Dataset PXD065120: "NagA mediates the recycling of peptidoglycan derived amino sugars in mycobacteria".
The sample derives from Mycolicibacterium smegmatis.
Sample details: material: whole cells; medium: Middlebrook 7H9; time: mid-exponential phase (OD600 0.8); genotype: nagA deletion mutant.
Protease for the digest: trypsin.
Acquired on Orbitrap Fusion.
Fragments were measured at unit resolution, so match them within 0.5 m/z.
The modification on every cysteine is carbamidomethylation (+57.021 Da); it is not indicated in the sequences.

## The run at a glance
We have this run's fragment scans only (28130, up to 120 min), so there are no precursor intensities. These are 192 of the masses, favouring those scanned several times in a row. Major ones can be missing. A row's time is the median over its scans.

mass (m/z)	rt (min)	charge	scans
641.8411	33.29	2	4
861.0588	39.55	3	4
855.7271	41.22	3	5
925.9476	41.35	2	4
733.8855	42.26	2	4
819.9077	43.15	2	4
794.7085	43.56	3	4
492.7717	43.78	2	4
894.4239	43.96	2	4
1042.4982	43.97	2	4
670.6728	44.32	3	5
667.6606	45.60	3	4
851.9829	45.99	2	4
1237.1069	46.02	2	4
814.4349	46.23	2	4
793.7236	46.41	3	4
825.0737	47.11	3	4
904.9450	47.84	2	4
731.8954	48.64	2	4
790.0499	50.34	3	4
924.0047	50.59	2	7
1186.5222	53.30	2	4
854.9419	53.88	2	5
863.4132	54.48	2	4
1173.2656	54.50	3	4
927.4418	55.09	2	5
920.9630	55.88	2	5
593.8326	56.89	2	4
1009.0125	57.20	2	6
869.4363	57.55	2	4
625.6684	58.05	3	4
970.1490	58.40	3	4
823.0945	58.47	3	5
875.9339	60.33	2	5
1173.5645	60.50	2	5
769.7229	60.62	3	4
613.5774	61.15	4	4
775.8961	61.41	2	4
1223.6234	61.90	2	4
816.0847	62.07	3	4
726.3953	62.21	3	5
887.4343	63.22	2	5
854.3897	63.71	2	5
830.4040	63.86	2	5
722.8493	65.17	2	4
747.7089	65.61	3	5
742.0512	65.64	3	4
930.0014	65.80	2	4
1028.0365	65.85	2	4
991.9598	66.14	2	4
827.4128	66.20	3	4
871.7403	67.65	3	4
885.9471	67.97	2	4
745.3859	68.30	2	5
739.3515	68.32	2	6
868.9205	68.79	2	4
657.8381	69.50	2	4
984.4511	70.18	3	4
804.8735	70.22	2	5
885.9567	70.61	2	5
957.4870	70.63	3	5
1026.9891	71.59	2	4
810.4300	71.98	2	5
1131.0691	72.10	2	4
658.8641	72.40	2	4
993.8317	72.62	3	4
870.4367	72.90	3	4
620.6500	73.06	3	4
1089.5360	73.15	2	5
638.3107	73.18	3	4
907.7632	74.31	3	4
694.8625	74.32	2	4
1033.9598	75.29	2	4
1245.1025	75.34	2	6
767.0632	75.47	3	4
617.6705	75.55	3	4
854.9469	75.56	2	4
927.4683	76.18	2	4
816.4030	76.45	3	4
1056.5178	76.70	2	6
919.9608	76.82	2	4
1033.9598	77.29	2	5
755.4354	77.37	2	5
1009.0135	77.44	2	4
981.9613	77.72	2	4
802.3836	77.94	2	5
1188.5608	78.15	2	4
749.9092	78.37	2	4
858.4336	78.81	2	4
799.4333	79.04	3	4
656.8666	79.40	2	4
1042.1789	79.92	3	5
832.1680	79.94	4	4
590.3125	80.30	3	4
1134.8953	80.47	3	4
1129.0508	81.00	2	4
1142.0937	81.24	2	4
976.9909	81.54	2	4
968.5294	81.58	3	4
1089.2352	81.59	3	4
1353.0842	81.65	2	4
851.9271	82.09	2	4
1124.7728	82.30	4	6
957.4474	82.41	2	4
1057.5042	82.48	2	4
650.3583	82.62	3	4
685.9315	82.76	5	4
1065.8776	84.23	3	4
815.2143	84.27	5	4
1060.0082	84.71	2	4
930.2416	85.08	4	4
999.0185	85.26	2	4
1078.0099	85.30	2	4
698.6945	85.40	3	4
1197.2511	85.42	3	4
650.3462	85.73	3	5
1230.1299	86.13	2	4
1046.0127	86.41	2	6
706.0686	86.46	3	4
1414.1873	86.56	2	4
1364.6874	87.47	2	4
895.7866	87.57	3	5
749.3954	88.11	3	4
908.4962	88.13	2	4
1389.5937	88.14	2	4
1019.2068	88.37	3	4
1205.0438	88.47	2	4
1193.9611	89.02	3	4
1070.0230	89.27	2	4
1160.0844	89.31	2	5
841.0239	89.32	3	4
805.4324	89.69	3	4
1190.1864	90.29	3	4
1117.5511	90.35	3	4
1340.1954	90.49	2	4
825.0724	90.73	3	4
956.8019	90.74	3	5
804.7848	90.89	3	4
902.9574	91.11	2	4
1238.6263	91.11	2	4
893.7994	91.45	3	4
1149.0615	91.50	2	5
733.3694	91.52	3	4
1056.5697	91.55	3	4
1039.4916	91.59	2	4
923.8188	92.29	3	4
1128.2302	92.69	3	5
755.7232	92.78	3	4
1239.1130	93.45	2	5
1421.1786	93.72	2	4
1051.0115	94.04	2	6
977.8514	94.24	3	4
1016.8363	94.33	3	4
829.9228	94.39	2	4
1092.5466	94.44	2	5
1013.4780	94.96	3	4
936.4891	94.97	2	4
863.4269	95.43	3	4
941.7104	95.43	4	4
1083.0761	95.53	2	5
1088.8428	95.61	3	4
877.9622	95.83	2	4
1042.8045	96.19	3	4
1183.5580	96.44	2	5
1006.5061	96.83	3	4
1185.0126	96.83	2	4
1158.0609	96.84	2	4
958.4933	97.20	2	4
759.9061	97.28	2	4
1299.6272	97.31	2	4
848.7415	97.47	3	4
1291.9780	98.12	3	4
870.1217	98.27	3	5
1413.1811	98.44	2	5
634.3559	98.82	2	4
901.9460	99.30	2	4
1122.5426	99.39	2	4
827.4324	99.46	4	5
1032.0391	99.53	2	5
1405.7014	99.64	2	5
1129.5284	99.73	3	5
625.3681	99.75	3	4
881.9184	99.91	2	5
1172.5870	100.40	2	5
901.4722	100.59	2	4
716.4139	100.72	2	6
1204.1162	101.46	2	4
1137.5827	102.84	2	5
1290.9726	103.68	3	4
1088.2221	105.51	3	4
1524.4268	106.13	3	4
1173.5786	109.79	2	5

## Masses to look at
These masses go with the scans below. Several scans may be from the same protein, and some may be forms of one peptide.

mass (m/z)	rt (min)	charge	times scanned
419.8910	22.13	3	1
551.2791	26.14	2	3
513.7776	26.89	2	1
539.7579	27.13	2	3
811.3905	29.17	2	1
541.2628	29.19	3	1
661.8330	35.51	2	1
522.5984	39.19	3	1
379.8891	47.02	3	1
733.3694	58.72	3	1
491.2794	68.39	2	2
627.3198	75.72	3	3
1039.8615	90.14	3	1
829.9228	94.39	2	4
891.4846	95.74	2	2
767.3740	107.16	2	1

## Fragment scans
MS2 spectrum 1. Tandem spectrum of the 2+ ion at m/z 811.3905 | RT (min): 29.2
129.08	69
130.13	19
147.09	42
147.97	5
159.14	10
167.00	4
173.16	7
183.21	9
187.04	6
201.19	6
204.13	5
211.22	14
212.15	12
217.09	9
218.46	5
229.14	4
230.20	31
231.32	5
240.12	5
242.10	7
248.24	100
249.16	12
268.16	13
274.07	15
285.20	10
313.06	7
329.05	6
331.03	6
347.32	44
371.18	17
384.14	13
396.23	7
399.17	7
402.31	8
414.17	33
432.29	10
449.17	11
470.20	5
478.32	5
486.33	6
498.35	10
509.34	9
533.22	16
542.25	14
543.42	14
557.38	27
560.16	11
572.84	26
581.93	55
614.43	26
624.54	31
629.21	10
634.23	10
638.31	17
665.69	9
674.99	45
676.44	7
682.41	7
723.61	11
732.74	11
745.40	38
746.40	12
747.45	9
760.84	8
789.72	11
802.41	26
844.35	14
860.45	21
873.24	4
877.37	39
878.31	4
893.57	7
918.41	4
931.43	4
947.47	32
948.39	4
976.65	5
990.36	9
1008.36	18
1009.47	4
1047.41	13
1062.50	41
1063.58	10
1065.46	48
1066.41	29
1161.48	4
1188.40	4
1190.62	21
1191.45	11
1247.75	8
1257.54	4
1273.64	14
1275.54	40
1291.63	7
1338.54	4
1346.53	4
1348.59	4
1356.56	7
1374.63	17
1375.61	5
Matched peaks:
129.08,y(1)-H2O
147.09,y(1)
159.14,b(2)
248.24,y(2)
274.07,b(3)
313.06,b(4)-H2O
331.03,b(4)
347.32,y(3)
414.17,b(5)-H2O
432.29,b(5)
533.22,b(11)^2
542.25,b(6)-H2O
557.38,y(5)
560.16,b(6)
581.93,b(12)^2
614.43,y(6)
674.99,y(13)^2
745.40,y(7)
746.40,y(7) isotope
760.84,y(15)^2
802.41,prec-H2O^2
860.45,y(8)
877.37,b(9)
878.31,b(9) isotope
947.47,y(9)
948.39,y(9) isotope
990.36,b(10)-H2O
1008.36,b(10)
1009.47,b(10) isotope
1047.41,b(11)-H2O
1062.50,y(10)
1063.58,y(10) isotope
1065.46,b(11)
1066.41,b(11) isotope
1190.62,y(11)
1191.45,y(11) isotope
1257.54,b(13)-H2O
1273.64,y(12)-H2O
1275.54,b(13)
1291.63,y(12)
1348.59,y(13)
1356.56,b(14)-H2O
1374.63,b(14)
1375.61,b(14) isotope
Peptide: TGDGTKDSDMGPLVTK (confidence 0.99)
Protein: methylmalonate-semialdehyde dehydrogenase (CoA acylating) (MSMEI_2387, I7FBH2)

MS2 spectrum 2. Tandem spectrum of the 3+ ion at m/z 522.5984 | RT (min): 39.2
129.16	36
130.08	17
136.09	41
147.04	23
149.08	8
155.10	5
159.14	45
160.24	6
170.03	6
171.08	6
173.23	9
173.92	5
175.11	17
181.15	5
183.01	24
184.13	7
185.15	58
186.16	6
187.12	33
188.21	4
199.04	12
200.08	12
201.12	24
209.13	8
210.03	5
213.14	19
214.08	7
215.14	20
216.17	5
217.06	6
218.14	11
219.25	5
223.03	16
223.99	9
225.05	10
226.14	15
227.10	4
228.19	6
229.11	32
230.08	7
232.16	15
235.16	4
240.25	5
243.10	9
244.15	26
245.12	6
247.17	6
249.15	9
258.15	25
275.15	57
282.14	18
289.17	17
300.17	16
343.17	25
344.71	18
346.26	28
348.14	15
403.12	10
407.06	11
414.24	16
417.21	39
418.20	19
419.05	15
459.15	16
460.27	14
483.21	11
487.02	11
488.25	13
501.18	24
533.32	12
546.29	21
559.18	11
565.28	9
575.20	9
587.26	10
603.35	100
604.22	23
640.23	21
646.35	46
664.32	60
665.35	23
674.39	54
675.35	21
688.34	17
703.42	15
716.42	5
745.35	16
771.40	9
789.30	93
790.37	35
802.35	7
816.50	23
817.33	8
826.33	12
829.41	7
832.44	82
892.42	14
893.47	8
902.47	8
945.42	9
Matched peaks:
129.16,y(1)-H2O
136.09,imm Y
147.04,y(1)
201.12,y(2)-NH3
209.13,y(5)^2
218.14,y(2)
226.14,b(2)-H2O
244.15,b(2)
258.15,y(3)-NH3
275.15,y(3)
343.17,b(3)
346.26,y(4)
414.24,b(4)
417.21,y(5)
483.21,b(5)-H2O
501.18,b(5)
533.32,y(11)^2
546.29,y(6)
575.20,b(11)^2
603.35,y(7)
604.22,y(7) isotope
646.35,b(13)^2
664.32,b(6)
665.35,b(6) isotope
674.39,y(8)
675.35,y(8) isotope
789.30,y(9)
790.37,y(9) isotope
892.42,b(8)
893.47,b(8) isotope
902.47,y(10)
Peptide: DKVASYIDAGEAAGAK (confidence 0.99)
Protein: methylmalonate-semialdehyde dehydrogenase (CoA acylating) (MSMEI_2387, I7FBH2)

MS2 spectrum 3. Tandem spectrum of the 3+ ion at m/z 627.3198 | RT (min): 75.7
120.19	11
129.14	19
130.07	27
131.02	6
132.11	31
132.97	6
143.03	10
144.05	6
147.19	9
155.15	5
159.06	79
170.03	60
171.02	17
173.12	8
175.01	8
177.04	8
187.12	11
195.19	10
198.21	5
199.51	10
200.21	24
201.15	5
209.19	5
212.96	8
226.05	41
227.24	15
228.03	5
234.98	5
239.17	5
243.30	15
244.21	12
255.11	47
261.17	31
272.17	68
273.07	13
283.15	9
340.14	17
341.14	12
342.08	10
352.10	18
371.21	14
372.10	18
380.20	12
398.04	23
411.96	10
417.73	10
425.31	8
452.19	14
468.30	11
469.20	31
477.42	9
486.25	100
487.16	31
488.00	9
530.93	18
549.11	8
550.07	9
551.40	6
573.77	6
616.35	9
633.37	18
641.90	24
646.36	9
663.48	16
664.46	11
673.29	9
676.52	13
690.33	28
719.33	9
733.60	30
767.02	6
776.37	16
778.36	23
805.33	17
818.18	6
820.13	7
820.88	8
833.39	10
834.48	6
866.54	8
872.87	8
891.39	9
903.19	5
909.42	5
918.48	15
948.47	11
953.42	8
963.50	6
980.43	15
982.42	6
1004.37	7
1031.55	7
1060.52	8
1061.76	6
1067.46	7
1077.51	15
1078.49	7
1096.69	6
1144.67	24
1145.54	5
Matched peaks:
120.19,imm F
129.14,y(1)-H2O
130.07,y(1)-NH3
147.19,y(1)
159.06,imm W
195.19,y(3)^2
261.17,y(2)
272.17,a(2)
371.21,y(3)-H2O
468.30,y(4)-H2O
469.20,y(4)-NH3
486.25,y(4)
487.16,y(4) isotope
616.35,y(5)-NH3
633.37,y(5)
690.33,y(6)
733.60,y(14)^2
963.50,b(9)
1060.52,b(10)-NH3
1077.51,b(10)
1078.49,b(10) isotope
1144.67,y(11)
1145.54,y(11) isotope
Peptide: WLDPSHGGINLGFPQNK (confidence 0.99)
Protein: methylmalonate-semialdehyde dehydrogenase (CoA acylating) (MSMEI_2387, I7FBH2)

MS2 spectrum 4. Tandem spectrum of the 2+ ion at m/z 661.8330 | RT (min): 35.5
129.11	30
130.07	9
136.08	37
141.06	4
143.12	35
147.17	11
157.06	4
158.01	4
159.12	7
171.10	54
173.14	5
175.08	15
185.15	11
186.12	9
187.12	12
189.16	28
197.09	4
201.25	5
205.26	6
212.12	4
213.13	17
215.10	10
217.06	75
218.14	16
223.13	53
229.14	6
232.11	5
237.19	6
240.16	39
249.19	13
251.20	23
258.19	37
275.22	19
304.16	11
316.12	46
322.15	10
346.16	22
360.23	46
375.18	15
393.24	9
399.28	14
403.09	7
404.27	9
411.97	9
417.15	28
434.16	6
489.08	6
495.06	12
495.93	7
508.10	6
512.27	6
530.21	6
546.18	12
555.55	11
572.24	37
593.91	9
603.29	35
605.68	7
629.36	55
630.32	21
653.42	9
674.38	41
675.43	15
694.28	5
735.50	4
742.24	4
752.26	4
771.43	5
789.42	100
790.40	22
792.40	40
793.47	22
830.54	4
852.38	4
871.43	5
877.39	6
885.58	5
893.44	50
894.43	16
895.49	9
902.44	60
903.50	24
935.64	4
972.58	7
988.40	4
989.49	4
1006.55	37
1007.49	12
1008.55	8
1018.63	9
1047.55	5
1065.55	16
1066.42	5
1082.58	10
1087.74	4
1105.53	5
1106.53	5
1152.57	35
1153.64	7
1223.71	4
Compared with scan 2, this peptide measures about 243.12 Da lighter. Shared peaks include that scan's y(3), y(4), y(5), y(6), y(7), y(8), y(9) and y(10). Shifted by that mass: scan 2's b(4) to 171.10 (b(2) here), b(5) to 258.19 (b(3) here).
Matched peaks:
129.11,y(1)-H2O
136.08,imm Y
143.12,a(2)
147.17,y(1)
171.10,b(2)
218.14,y(2)
240.16,b(3)-H2O
258.19,b(3)
275.22,y(3)
346.16,y(4)
393.24,a(4)
399.28,y(5)-H2O
403.09,b(4)-H2O
417.15,y(5)
546.18,y(6)
603.29,y(7)
674.38,y(8)
675.43,y(8) isotope
771.43,y(9)-H2O
789.42,y(9)
790.40,y(9) isotope
902.44,y(10)
903.50,y(10) isotope
1047.55,y(11)-H2O
1065.55,y(11)
1066.42,y(11) isotope
1105.53,b(12)
1152.57,y(12)
1153.64,y(12) isotope
1223.71,y(13)
Peptide: VASYIDAGEAAGAK (confidence 0.99)
Protein: methylmalonate-semialdehyde dehydrogenase (CoA acylating) (MSMEI_2387, I7FBH2)

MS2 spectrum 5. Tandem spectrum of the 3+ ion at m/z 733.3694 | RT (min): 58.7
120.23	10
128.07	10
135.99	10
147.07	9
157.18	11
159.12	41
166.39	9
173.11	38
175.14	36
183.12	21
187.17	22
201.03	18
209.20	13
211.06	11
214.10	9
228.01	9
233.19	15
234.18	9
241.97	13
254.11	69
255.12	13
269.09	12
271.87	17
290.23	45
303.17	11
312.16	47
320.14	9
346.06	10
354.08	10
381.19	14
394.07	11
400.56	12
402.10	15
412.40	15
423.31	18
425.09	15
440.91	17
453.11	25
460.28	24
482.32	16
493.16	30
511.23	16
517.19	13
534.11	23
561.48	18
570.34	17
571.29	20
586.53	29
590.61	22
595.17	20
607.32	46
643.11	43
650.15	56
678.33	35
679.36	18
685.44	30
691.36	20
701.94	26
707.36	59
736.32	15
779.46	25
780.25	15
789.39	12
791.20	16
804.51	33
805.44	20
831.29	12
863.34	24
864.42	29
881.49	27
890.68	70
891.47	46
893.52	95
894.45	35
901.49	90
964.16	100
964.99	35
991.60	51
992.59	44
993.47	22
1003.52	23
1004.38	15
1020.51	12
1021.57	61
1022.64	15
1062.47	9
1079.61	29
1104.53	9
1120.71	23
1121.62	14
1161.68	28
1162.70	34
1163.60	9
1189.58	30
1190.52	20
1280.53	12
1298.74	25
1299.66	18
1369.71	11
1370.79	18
Matched peaks:
120.23,imm F
157.18,y(1)-H2O
159.12,b(2)
175.14,y(1)
254.11,b(3)-H2O
423.31,y(3)
570.34,y(4)
643.11,y(17)^3
650.15,y(11)^2
685.44,y(12)^2
707.36,y(5)
789.39,y(6)-NH3
804.51,y(14)^2
863.34,y(7)
890.68,y(16)^2
964.16,y(17)^2
991.60,y(8)
1020.51,y(18)^2
1104.53,y(9)
1161.68,y(10)
1298.74,y(11)
1299.66,y(11) isotope
1369.71,y(12)
Peptide: ASLFGDTHAHGIQGVHFFTR (confidence 0.99)
Protein: methylmalonate-semialdehyde dehydrogenase (CoA acylating) (MSMEI_2387, I7FBH2)

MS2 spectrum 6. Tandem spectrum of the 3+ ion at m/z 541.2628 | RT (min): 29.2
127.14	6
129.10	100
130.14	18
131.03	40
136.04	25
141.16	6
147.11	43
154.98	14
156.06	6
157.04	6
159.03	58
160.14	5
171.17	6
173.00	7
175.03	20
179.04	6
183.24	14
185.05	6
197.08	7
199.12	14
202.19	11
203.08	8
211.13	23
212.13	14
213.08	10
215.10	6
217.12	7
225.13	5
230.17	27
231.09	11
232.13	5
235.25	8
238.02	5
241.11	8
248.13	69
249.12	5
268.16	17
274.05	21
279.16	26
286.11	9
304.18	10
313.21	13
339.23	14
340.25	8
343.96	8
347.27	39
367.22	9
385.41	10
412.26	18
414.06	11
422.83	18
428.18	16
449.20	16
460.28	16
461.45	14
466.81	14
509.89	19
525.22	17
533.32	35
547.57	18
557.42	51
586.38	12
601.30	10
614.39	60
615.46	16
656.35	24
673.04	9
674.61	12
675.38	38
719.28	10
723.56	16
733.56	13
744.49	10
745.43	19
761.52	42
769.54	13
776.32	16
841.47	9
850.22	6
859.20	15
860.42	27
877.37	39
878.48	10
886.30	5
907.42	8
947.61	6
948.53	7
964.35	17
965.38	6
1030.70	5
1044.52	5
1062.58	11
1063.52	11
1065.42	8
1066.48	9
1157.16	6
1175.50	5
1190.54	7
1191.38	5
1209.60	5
The same neutral mass as scan 1, at another charge and at about the same time. Shared peaks include that scan's y(3), y(5), y(6), y(7), y(8), y(9), y(10) and y(11).
Matched peaks:
129.10,y(1)-H2O
131.03,a(2)
141.16,b(2)-H2O
147.11,y(1)
159.03,b(2)
230.17,y(2)-H2O
248.13,y(2)
274.05,b(3)
279.16,y(5)^2
313.21,b(4)-H2O
347.27,y(3)
460.28,y(4)
533.32,b(11)^2
557.42,y(5)
614.39,y(6)
615.46,y(6) isotope
745.43,y(7)
860.42,y(8)
877.37,b(9)
878.48,b(9) isotope
947.61,y(9)
1044.52,y(10)-H2O
1062.58,y(10)
1065.42,b(11)
1190.54,y(11)
1191.38,y(11) isotope
Peptide: TGDGTKDSDMGPLVTK (confidence 0.99)
Protein: methylmalonate-semialdehyde dehydrogenase (CoA acylating) (MSMEI_2387, I7FBH2)

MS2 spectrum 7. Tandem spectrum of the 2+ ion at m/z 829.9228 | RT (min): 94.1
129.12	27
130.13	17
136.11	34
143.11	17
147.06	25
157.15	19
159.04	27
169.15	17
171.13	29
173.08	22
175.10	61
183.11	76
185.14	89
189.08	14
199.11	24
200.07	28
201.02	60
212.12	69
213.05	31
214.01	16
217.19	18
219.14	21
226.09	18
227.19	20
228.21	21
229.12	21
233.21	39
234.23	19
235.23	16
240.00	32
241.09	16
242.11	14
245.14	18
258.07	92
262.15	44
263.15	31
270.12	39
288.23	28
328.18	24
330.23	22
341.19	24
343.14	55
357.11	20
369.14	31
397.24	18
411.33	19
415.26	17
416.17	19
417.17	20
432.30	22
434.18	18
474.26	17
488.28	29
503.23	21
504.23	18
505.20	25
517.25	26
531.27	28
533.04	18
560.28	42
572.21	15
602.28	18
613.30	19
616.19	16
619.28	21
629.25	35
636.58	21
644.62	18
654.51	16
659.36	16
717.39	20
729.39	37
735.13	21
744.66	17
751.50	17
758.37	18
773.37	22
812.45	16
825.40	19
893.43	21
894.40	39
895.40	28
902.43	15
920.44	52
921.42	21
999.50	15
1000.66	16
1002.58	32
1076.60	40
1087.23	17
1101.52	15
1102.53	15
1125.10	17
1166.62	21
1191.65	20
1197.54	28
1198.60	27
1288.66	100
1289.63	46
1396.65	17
Matched peaks:
129.12,y(1)-H2O
147.06,y(1)
173.08,a(2)
183.11,b(2)-H2O
201.02,b(2)
240.00,b(3)-H2O
245.14,y(2)-NH3
258.07,b(3)
262.15,y(2)
343.14,a(4)
560.28,y(5)
659.36,y(6)
773.37,y(7)
902.43,y(8)-H2O
920.44,y(8)
921.42,y(8) isotope
1076.60,y(10)
1191.65,y(11)
1288.66,y(12)
1289.63,y(12) isotope
Peptide: EAGLPDGVFNVLQGDK (confidence 0.95)
Protein: methylmalonate-semialdehyde dehydrogenase (CoA acylating) (MSMEI_2387, I7FBH2)

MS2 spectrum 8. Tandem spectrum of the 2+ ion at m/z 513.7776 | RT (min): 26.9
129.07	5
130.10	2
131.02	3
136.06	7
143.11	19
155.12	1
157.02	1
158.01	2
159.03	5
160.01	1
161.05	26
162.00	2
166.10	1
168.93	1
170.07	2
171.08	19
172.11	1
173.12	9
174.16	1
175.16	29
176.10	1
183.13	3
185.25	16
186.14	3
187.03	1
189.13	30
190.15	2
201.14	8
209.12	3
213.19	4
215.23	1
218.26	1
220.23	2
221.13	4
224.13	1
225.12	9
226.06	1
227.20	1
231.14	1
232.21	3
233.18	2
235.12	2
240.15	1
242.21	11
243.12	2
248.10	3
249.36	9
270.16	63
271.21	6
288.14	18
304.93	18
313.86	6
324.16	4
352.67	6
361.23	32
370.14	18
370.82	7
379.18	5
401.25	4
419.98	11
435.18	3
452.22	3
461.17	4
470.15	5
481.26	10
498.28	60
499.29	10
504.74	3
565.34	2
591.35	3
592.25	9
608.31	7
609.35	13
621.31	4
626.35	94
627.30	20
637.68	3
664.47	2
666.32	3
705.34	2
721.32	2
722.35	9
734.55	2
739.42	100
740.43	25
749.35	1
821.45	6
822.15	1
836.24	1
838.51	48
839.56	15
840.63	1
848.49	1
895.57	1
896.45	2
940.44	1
Matched peaks:
159.03,imm W
161.05,a(2)
171.08,b(2)-H2O
175.16,y(1)
189.13,b(2)
270.16,b(3)-H2O
288.14,b(3)
313.86,y(4)^2
361.23,y(2)
370.14,y(5)^2
401.25,b(4)
419.98,y(6)^2
481.26,y(3)-NH3
498.28,y(3)
499.29,y(3) isotope
608.31,y(4)-H2O
609.35,y(4)-NH3
626.35,y(4)
627.30,y(4) isotope
666.32,b(6)
722.35,y(5)-NH3
739.42,y(5)
740.43,y(5) isotope
821.45,y(6)-NH3
838.51,y(6)
839.56,y(6) isotope
Peptide: STVIQHWR (confidence 0.99)
Protein: methylmalonate-semialdehyde dehydrogenase (CoA acylating) (MSMEI_2387, I7FBH2)

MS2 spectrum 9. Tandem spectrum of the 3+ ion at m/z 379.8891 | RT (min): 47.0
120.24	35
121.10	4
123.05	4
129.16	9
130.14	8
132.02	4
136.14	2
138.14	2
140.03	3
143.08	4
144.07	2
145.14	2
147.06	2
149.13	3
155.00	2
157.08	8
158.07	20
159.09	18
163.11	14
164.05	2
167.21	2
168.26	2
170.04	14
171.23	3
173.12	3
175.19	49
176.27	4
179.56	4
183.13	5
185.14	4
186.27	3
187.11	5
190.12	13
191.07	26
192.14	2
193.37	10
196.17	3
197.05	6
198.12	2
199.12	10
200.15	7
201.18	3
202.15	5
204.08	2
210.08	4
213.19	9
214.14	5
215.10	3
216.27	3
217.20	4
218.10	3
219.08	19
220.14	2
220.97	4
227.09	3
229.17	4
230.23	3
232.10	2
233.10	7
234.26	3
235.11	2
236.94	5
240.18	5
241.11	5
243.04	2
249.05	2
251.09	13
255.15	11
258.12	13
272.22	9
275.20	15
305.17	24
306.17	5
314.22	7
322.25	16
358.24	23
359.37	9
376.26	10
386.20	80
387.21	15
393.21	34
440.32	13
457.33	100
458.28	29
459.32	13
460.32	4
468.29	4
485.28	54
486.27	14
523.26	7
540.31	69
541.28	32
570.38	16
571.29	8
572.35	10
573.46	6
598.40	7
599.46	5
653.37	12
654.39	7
Matched peaks:
120.24,imm F
129.16,a(1)
157.08,y(1)-H2O
158.07,y(1)-NH3
175.19,y(1)
240.18,b(2)-H2O
258.12,b(2)
305.17,y(2)-NH3
322.25,y(2)
358.24,a(3)
386.20,b(3)
387.21,b(3) isotope
393.21,y(3)
485.28,b(4)
486.27,b(4) isotope
540.31,y(4)
541.28,y(4) isotope
598.40,b(5)
653.37,y(5)
654.39,y(5) isotope
Peptide: RTQVLFAFR (confidence 0.99)
Protein: methylmalonate-semialdehyde dehydrogenase (CoA acylating) (MSMEI_2387, I7FBH2)

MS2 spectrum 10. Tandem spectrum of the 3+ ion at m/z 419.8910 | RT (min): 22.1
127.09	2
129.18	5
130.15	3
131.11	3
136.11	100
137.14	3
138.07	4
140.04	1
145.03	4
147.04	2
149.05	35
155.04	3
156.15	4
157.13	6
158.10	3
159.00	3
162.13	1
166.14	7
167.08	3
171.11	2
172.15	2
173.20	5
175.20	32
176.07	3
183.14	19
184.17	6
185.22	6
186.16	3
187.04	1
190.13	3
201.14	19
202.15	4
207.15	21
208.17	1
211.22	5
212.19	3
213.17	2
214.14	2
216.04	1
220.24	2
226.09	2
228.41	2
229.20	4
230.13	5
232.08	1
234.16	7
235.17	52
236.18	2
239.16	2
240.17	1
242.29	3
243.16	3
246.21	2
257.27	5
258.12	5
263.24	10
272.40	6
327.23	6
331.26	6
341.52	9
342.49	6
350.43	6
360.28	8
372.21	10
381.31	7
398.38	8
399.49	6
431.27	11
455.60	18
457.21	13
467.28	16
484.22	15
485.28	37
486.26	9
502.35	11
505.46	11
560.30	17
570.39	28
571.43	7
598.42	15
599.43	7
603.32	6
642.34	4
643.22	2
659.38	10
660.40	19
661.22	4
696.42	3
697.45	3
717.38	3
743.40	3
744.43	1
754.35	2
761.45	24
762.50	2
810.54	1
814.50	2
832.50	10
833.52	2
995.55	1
Matched peaks:
136.11,imm Y
157.13,y(1)-H2O
175.20,y(1)
235.17,a(2)
263.24,b(2)
360.28,y(3)
372.21,y(8)-H2O^2
381.31,y(8)^2
431.27,y(4)
485.28,y(5)-NH3
486.26,y(5)-NH3 isotope
502.35,y(5)
598.42,b(5)
599.43,b(5) isotope
603.32,y(6)
660.40,y(7)
661.22,y(7) isotope
761.45,y(8)
762.50,y(8) isotope
832.50,y(9)
833.52,y(9) isotope
995.55,y(10)
Peptide: YVYATGTAAGKR (confidence 0.99)
Protein: methylmalonate-semialdehyde dehydrogenase (CoA acylating) (MSMEI_2387, I7FBH2)

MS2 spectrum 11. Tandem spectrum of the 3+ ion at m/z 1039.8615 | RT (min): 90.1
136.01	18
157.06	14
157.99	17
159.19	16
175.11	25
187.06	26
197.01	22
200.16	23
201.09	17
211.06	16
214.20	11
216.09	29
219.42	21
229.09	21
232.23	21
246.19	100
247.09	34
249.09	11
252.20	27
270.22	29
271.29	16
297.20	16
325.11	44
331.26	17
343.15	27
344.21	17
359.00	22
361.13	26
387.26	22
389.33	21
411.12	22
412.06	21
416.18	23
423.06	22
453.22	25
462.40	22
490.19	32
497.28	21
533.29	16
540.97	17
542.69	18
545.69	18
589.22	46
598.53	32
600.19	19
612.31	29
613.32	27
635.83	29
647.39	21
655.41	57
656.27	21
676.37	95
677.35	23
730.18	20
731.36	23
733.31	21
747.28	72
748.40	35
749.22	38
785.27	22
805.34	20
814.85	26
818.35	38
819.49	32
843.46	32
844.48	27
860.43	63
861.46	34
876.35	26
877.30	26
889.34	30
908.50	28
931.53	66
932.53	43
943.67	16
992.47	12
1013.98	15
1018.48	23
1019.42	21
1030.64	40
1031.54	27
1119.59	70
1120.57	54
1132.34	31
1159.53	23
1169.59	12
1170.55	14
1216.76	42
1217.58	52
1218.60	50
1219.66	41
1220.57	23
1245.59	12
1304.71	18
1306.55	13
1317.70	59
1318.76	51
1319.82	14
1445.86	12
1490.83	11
Matched peaks:
175.11,y(1)
229.09,b(2)-H2O or y(2)-NH3
246.19,y(2)
361.13,y(3)
462.40,b(5)
490.19,y(4)
589.22,y(5)
676.37,y(6)
677.35,y(6) isotope
747.28,y(7)
748.40,y(7) isotope
860.43,y(8)
861.46,y(8) isotope
931.53,y(9)
932.53,y(9) isotope
1030.64,y(10)
1031.54,y(10) isotope
1159.53,y(11)
1216.76,y(12)
1304.71,b(14)
1317.70,y(13)
1318.76,y(13) isotope
Peptide: VFAGSSTATAPVTNPATGAVTGEVALASVEDAR (confidence 0.99)
Protein: methylmalonate-semialdehyde dehydrogenase (CoA acylating) (MSMEI_2387, I7FBH2)

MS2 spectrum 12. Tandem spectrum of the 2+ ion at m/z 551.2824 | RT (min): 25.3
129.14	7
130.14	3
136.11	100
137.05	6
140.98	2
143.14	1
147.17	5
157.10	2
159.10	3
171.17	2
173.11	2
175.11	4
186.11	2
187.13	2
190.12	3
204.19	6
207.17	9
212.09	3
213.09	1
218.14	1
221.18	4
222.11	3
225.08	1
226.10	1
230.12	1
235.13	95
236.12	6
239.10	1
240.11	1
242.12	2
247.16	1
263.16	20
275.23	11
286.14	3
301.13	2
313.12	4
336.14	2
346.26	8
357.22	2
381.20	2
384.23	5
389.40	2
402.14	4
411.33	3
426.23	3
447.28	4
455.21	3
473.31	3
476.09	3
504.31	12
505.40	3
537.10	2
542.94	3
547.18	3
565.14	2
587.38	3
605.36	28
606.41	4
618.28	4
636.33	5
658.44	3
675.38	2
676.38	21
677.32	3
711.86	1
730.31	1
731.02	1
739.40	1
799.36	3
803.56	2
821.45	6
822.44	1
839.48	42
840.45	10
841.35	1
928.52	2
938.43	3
Relative to scan 10, the neutral mass is about 156.10 Da lighter. Shared peaks include scan 10's b(2). Shifted by that mass: that scan's y(3) to 204.19 (y(2) here), y(4) to 275.23 (y(3) here), y(5) to 346.26 (y(4) here), y(6) to 447.28 (y(5) here), y(7) to 504.31 (y(6) here).
Matched peaks:
129.14,y(1)-H2O
147.17,y(1)
204.19,y(2)
235.13,a(2)
263.16,b(2)
275.23,y(3)
346.26,y(4)
426.23,b(3)
447.28,y(5)
504.31,y(6)
505.40,y(6) isotope
587.38,y(7)-H2O
605.36,y(7)
606.41,y(7) isotope
658.44,y(8)-H2O
676.38,y(8)
677.32,y(8) isotope
821.45,y(9)-H2O
839.48,y(9)
840.45,y(9) isotope
Peptide: YVYATGTAAGK (confidence 0.99)
Protein: methylmalonate-semialdehyde dehydrogenase (CoA acylating) (MSMEI_2387, I7FBH2)

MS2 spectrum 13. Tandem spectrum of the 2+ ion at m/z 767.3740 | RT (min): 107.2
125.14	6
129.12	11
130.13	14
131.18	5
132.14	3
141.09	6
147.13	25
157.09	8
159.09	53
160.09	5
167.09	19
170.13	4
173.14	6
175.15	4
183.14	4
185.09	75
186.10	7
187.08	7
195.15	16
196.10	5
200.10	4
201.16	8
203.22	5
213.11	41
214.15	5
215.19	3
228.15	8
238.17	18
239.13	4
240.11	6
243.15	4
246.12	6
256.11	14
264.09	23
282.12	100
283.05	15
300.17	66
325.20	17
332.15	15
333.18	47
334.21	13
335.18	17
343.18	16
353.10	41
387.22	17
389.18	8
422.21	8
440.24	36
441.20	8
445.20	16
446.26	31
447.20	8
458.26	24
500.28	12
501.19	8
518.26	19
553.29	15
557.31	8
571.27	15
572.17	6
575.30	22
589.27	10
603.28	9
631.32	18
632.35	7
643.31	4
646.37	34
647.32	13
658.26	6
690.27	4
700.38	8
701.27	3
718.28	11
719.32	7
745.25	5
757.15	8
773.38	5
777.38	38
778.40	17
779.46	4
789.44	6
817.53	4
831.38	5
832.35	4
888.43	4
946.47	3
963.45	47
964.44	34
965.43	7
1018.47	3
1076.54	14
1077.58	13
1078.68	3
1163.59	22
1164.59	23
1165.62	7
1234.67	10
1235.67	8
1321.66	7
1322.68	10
Matched peaks:
129.12,y(1)-H2O
130.13,y(1)-NH3
147.13,y(1)
159.09,imm W
185.09,a(2)
195.15,b(2)-H2O
213.11,b(2)
282.12,b(3)-H2O
300.17,b(3)
333.18,y(2)
343.18,a(4)
353.10,b(4)-H2O
389.18,y(6)^2
440.24,b(5)-H2O
446.26,y(3)
447.20,y(3) isotope
458.26,b(5)
553.29,b(6)-H2O
557.31,y(4)-H2O
571.27,b(6)
572.17,b(6) isotope
575.30,y(4)
646.37,y(5)
647.32,y(5) isotope
777.38,y(6)
778.40,y(6) isotope
888.43,b(8)
946.47,y(7)-NH3
963.45,y(7)
964.44,y(7) isotope
1076.54,y(8)
1163.59,y(9)
1234.67,y(10)
1235.67,y(10) isotope
1321.66,y(11)
Peptide: DPSASLWMAELWK (confidence 0.99)
Protein: methylmalonate-semialdehyde dehydrogenase (CoA acylating) (MSMEI_2387, I7FBH2)

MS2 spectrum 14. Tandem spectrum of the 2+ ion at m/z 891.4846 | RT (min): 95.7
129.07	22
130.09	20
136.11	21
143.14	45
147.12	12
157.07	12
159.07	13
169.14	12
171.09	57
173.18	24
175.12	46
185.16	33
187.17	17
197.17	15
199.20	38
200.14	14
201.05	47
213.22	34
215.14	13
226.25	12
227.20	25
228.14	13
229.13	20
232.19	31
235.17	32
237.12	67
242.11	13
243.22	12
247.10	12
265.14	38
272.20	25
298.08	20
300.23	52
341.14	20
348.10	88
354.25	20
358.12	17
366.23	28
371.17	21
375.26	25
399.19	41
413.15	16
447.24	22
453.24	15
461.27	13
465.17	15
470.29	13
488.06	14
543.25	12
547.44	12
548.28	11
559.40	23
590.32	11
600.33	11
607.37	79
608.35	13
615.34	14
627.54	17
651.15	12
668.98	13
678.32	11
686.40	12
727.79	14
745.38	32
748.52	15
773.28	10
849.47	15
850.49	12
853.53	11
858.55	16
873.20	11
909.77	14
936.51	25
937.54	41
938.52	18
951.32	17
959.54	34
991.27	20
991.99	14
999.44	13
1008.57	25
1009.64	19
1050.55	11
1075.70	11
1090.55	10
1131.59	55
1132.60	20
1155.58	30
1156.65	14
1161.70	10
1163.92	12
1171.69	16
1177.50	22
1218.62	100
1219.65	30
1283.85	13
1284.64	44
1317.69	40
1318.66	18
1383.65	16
Matched peaks:
129.07,y(1)-H2O
143.14,a(2)
147.12,y(1)
171.09,b(2)
272.20,a(3)
300.23,b(3)
371.17,a(4)
399.19,b(4)
470.29,a(5)
590.32,y(5)-NH3
607.37,y(5)
608.35,y(5) isotope
937.54,y(8)
938.52,y(8) isotope
1008.57,y(9)
1009.64,y(9) isotope
1155.58,y(10)
1156.65,y(10) isotope
1284.64,y(11)
1383.65,y(12)
Peptide: GLEVVEFACGIPHLLK (confidence 0.98)
Protein: methylmalonate-semialdehyde dehydrogenase (CoA acylating) (MSMEI_2387, I7FBH2)

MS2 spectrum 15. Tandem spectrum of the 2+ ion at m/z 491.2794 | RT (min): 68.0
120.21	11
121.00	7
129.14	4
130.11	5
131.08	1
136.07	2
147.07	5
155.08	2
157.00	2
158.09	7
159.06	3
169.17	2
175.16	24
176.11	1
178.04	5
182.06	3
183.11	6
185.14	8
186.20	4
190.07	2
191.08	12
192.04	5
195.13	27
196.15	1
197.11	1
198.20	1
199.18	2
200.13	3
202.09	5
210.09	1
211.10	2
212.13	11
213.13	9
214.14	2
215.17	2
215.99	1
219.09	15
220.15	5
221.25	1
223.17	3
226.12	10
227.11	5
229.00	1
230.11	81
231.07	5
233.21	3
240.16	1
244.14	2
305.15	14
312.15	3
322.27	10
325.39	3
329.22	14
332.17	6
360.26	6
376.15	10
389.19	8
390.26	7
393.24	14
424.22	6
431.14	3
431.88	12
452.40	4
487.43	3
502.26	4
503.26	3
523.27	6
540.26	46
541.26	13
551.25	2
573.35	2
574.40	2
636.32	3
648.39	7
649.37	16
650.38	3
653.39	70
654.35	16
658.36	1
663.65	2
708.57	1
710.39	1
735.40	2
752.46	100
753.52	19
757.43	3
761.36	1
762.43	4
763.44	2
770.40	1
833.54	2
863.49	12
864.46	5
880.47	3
Relative to scan 9, this peptide measures about 156.10 Da lighter. The peaks in common include scan 9's y(1), y(2), y(3), y(4) and y(5). Shifted by that mass: scan 9's b(3) to 230.11 (b(2) here), b(4) to 329.22 (b(3) here).
Matched peaks:
120.21,imm F
158.09,y(1)-NH3
175.16,y(1)
202.09,a(2)
212.13,b(2)-H2O
230.11,b(2)
305.15,y(2)-NH3
312.15,b(3)-NH3
322.27,y(2)
329.22,b(3)
376.15,y(3)-NH3
393.24,y(3)
424.22,b(4)-H2O
523.27,y(4)-NH3
540.26,y(4)
541.26,y(4) isotope
636.32,y(5)-NH3
653.39,y(5)
654.35,y(5) isotope
735.40,y(6)-NH3
752.46,y(6)
753.52,y(6) isotope
863.49,y(7)-NH3
864.46,y(7)-NH3 isotope
880.47,y(7)
Peptide: TQVLFAFR (confidence 0.99)
Protein: methylmalonate-semialdehyde dehydrogenase (CoA acylating) (MSMEI_2387, I7FBH2)

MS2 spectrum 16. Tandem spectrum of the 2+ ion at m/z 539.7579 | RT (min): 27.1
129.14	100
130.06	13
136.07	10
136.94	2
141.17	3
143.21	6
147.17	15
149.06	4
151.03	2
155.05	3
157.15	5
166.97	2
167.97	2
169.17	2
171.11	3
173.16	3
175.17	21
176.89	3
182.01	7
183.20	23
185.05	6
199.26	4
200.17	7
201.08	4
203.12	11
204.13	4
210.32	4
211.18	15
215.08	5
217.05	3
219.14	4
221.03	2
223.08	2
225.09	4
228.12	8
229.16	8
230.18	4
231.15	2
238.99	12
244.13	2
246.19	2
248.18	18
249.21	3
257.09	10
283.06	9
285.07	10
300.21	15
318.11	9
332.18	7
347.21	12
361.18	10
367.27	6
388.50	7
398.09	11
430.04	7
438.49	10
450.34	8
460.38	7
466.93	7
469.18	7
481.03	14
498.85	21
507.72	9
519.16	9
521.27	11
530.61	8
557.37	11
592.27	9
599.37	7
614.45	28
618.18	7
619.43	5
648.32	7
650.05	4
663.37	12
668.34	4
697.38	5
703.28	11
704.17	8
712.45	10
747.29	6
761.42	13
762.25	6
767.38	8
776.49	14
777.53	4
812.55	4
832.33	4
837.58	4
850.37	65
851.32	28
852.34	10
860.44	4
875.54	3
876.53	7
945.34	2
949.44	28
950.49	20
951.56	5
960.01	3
Relative to scan 1, the neutral mass is about 543.27 Da lighter. The peaks in common include scan 1's y(1), y(2), y(3), y(5) and y(6).
Matched peaks:
129.14,y(1)-H2O
147.17,y(1)
175.17,a(2)
185.05,b(2)-H2O
203.12,b(2)
248.18,y(2)
318.11,b(3)
347.21,y(3)
460.38,y(4)
557.37,y(5)
614.45,y(6)
761.42,y(7)
762.25,y(7) isotope
876.53,y(8)
Peptide: DSDM(ox)GPLVTK (confidence 0.99)
Protein: methylmalonate-semialdehyde dehydrogenase (CoA acylating) (MSMEI_2387, I7FBH2)

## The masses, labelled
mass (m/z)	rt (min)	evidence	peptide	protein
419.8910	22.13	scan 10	YVYATGTAAGKR	methylmalonate-semialdehyde dehydrogenase (CoA acylating) (I7FBH2)
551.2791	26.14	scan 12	YVYATGTAAGK	methylmalonate-semialdehyde dehydrogenase (CoA acylating) (I7FBH2)
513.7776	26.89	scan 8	STVIQHWR	methylmalonate-semialdehyde dehydrogenase (CoA acylating) (I7FBH2)
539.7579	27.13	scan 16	DSDM(ox)GPLVTK	methylmalonate-semialdehyde dehydrogenase (CoA acylating) (I7FBH2)
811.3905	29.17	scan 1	TGDGTKDSDMGPLVTK	methylmalonate-semialdehyde dehydrogenase (CoA acylating) (I7FBH2)
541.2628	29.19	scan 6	TGDGTKDSDMGPLVTK	methylmalonate-semialdehyde dehydrogenase (CoA acylating) (I7FBH2)
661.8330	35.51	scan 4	VASYIDAGEAAGAK	methylmalonate-semialdehyde dehydrogenase (CoA acylating) (I7FBH2)
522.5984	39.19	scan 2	DKVASYIDAGEAAGAK	methylmalonate-semialdehyde dehydrogenase (CoA acylating) (I7FBH2)
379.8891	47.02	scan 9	RTQVLFAFR	methylmalonate-semialdehyde dehydrogenase (CoA acylating) (I7FBH2)
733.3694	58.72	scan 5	ASLFGDTHAHGIQGVHFFTR	methylmalonate-semialdehyde dehydrogenase (CoA acylating) (I7FBH2)
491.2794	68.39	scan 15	TQVLFAFR	methylmalonate-semialdehyde dehydrogenase (CoA acylating) (I7FBH2)
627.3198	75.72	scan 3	WLDPSHGGINLGFPQNK	methylmalonate-semialdehyde dehydrogenase (CoA acylating) (I7FBH2)
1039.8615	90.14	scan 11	VFAGSSTATAPVTNPATGAVTGEVALASVEDAR	methylmalonate-semialdehyde dehydrogenase (CoA acylating) (I7FBH2)
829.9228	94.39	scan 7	EAGLPDGVFNVLQGDK	methylmalonate-semialdehyde dehydrogenase (CoA acylating) (I7FBH2)
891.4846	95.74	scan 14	GLEVVEFACGIPHLLK	methylmalonate-semialdehyde dehydrogenase (CoA acylating) (I7FBH2)
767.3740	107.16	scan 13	DPSASLWMAELWK	methylmalonate-semialdehyde dehydrogenase (CoA acylating) (I7FBH2)

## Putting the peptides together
- Scans 1, 2, 3, 4, 5, 6, 7, 8, 9, 10, 11, 12, 13, 14, 15 and 16: 15 peptides of methylmalonate-semialdehyde dehydrogenase (CoA acylating) (MSMEI_2387, I7FBH2). These scans cover residues 2-9, 13-45, 66-74, 106-121, 179-207, 233-244, 311-326, 330-345, 454-473 and 481-497 of its 497 residues.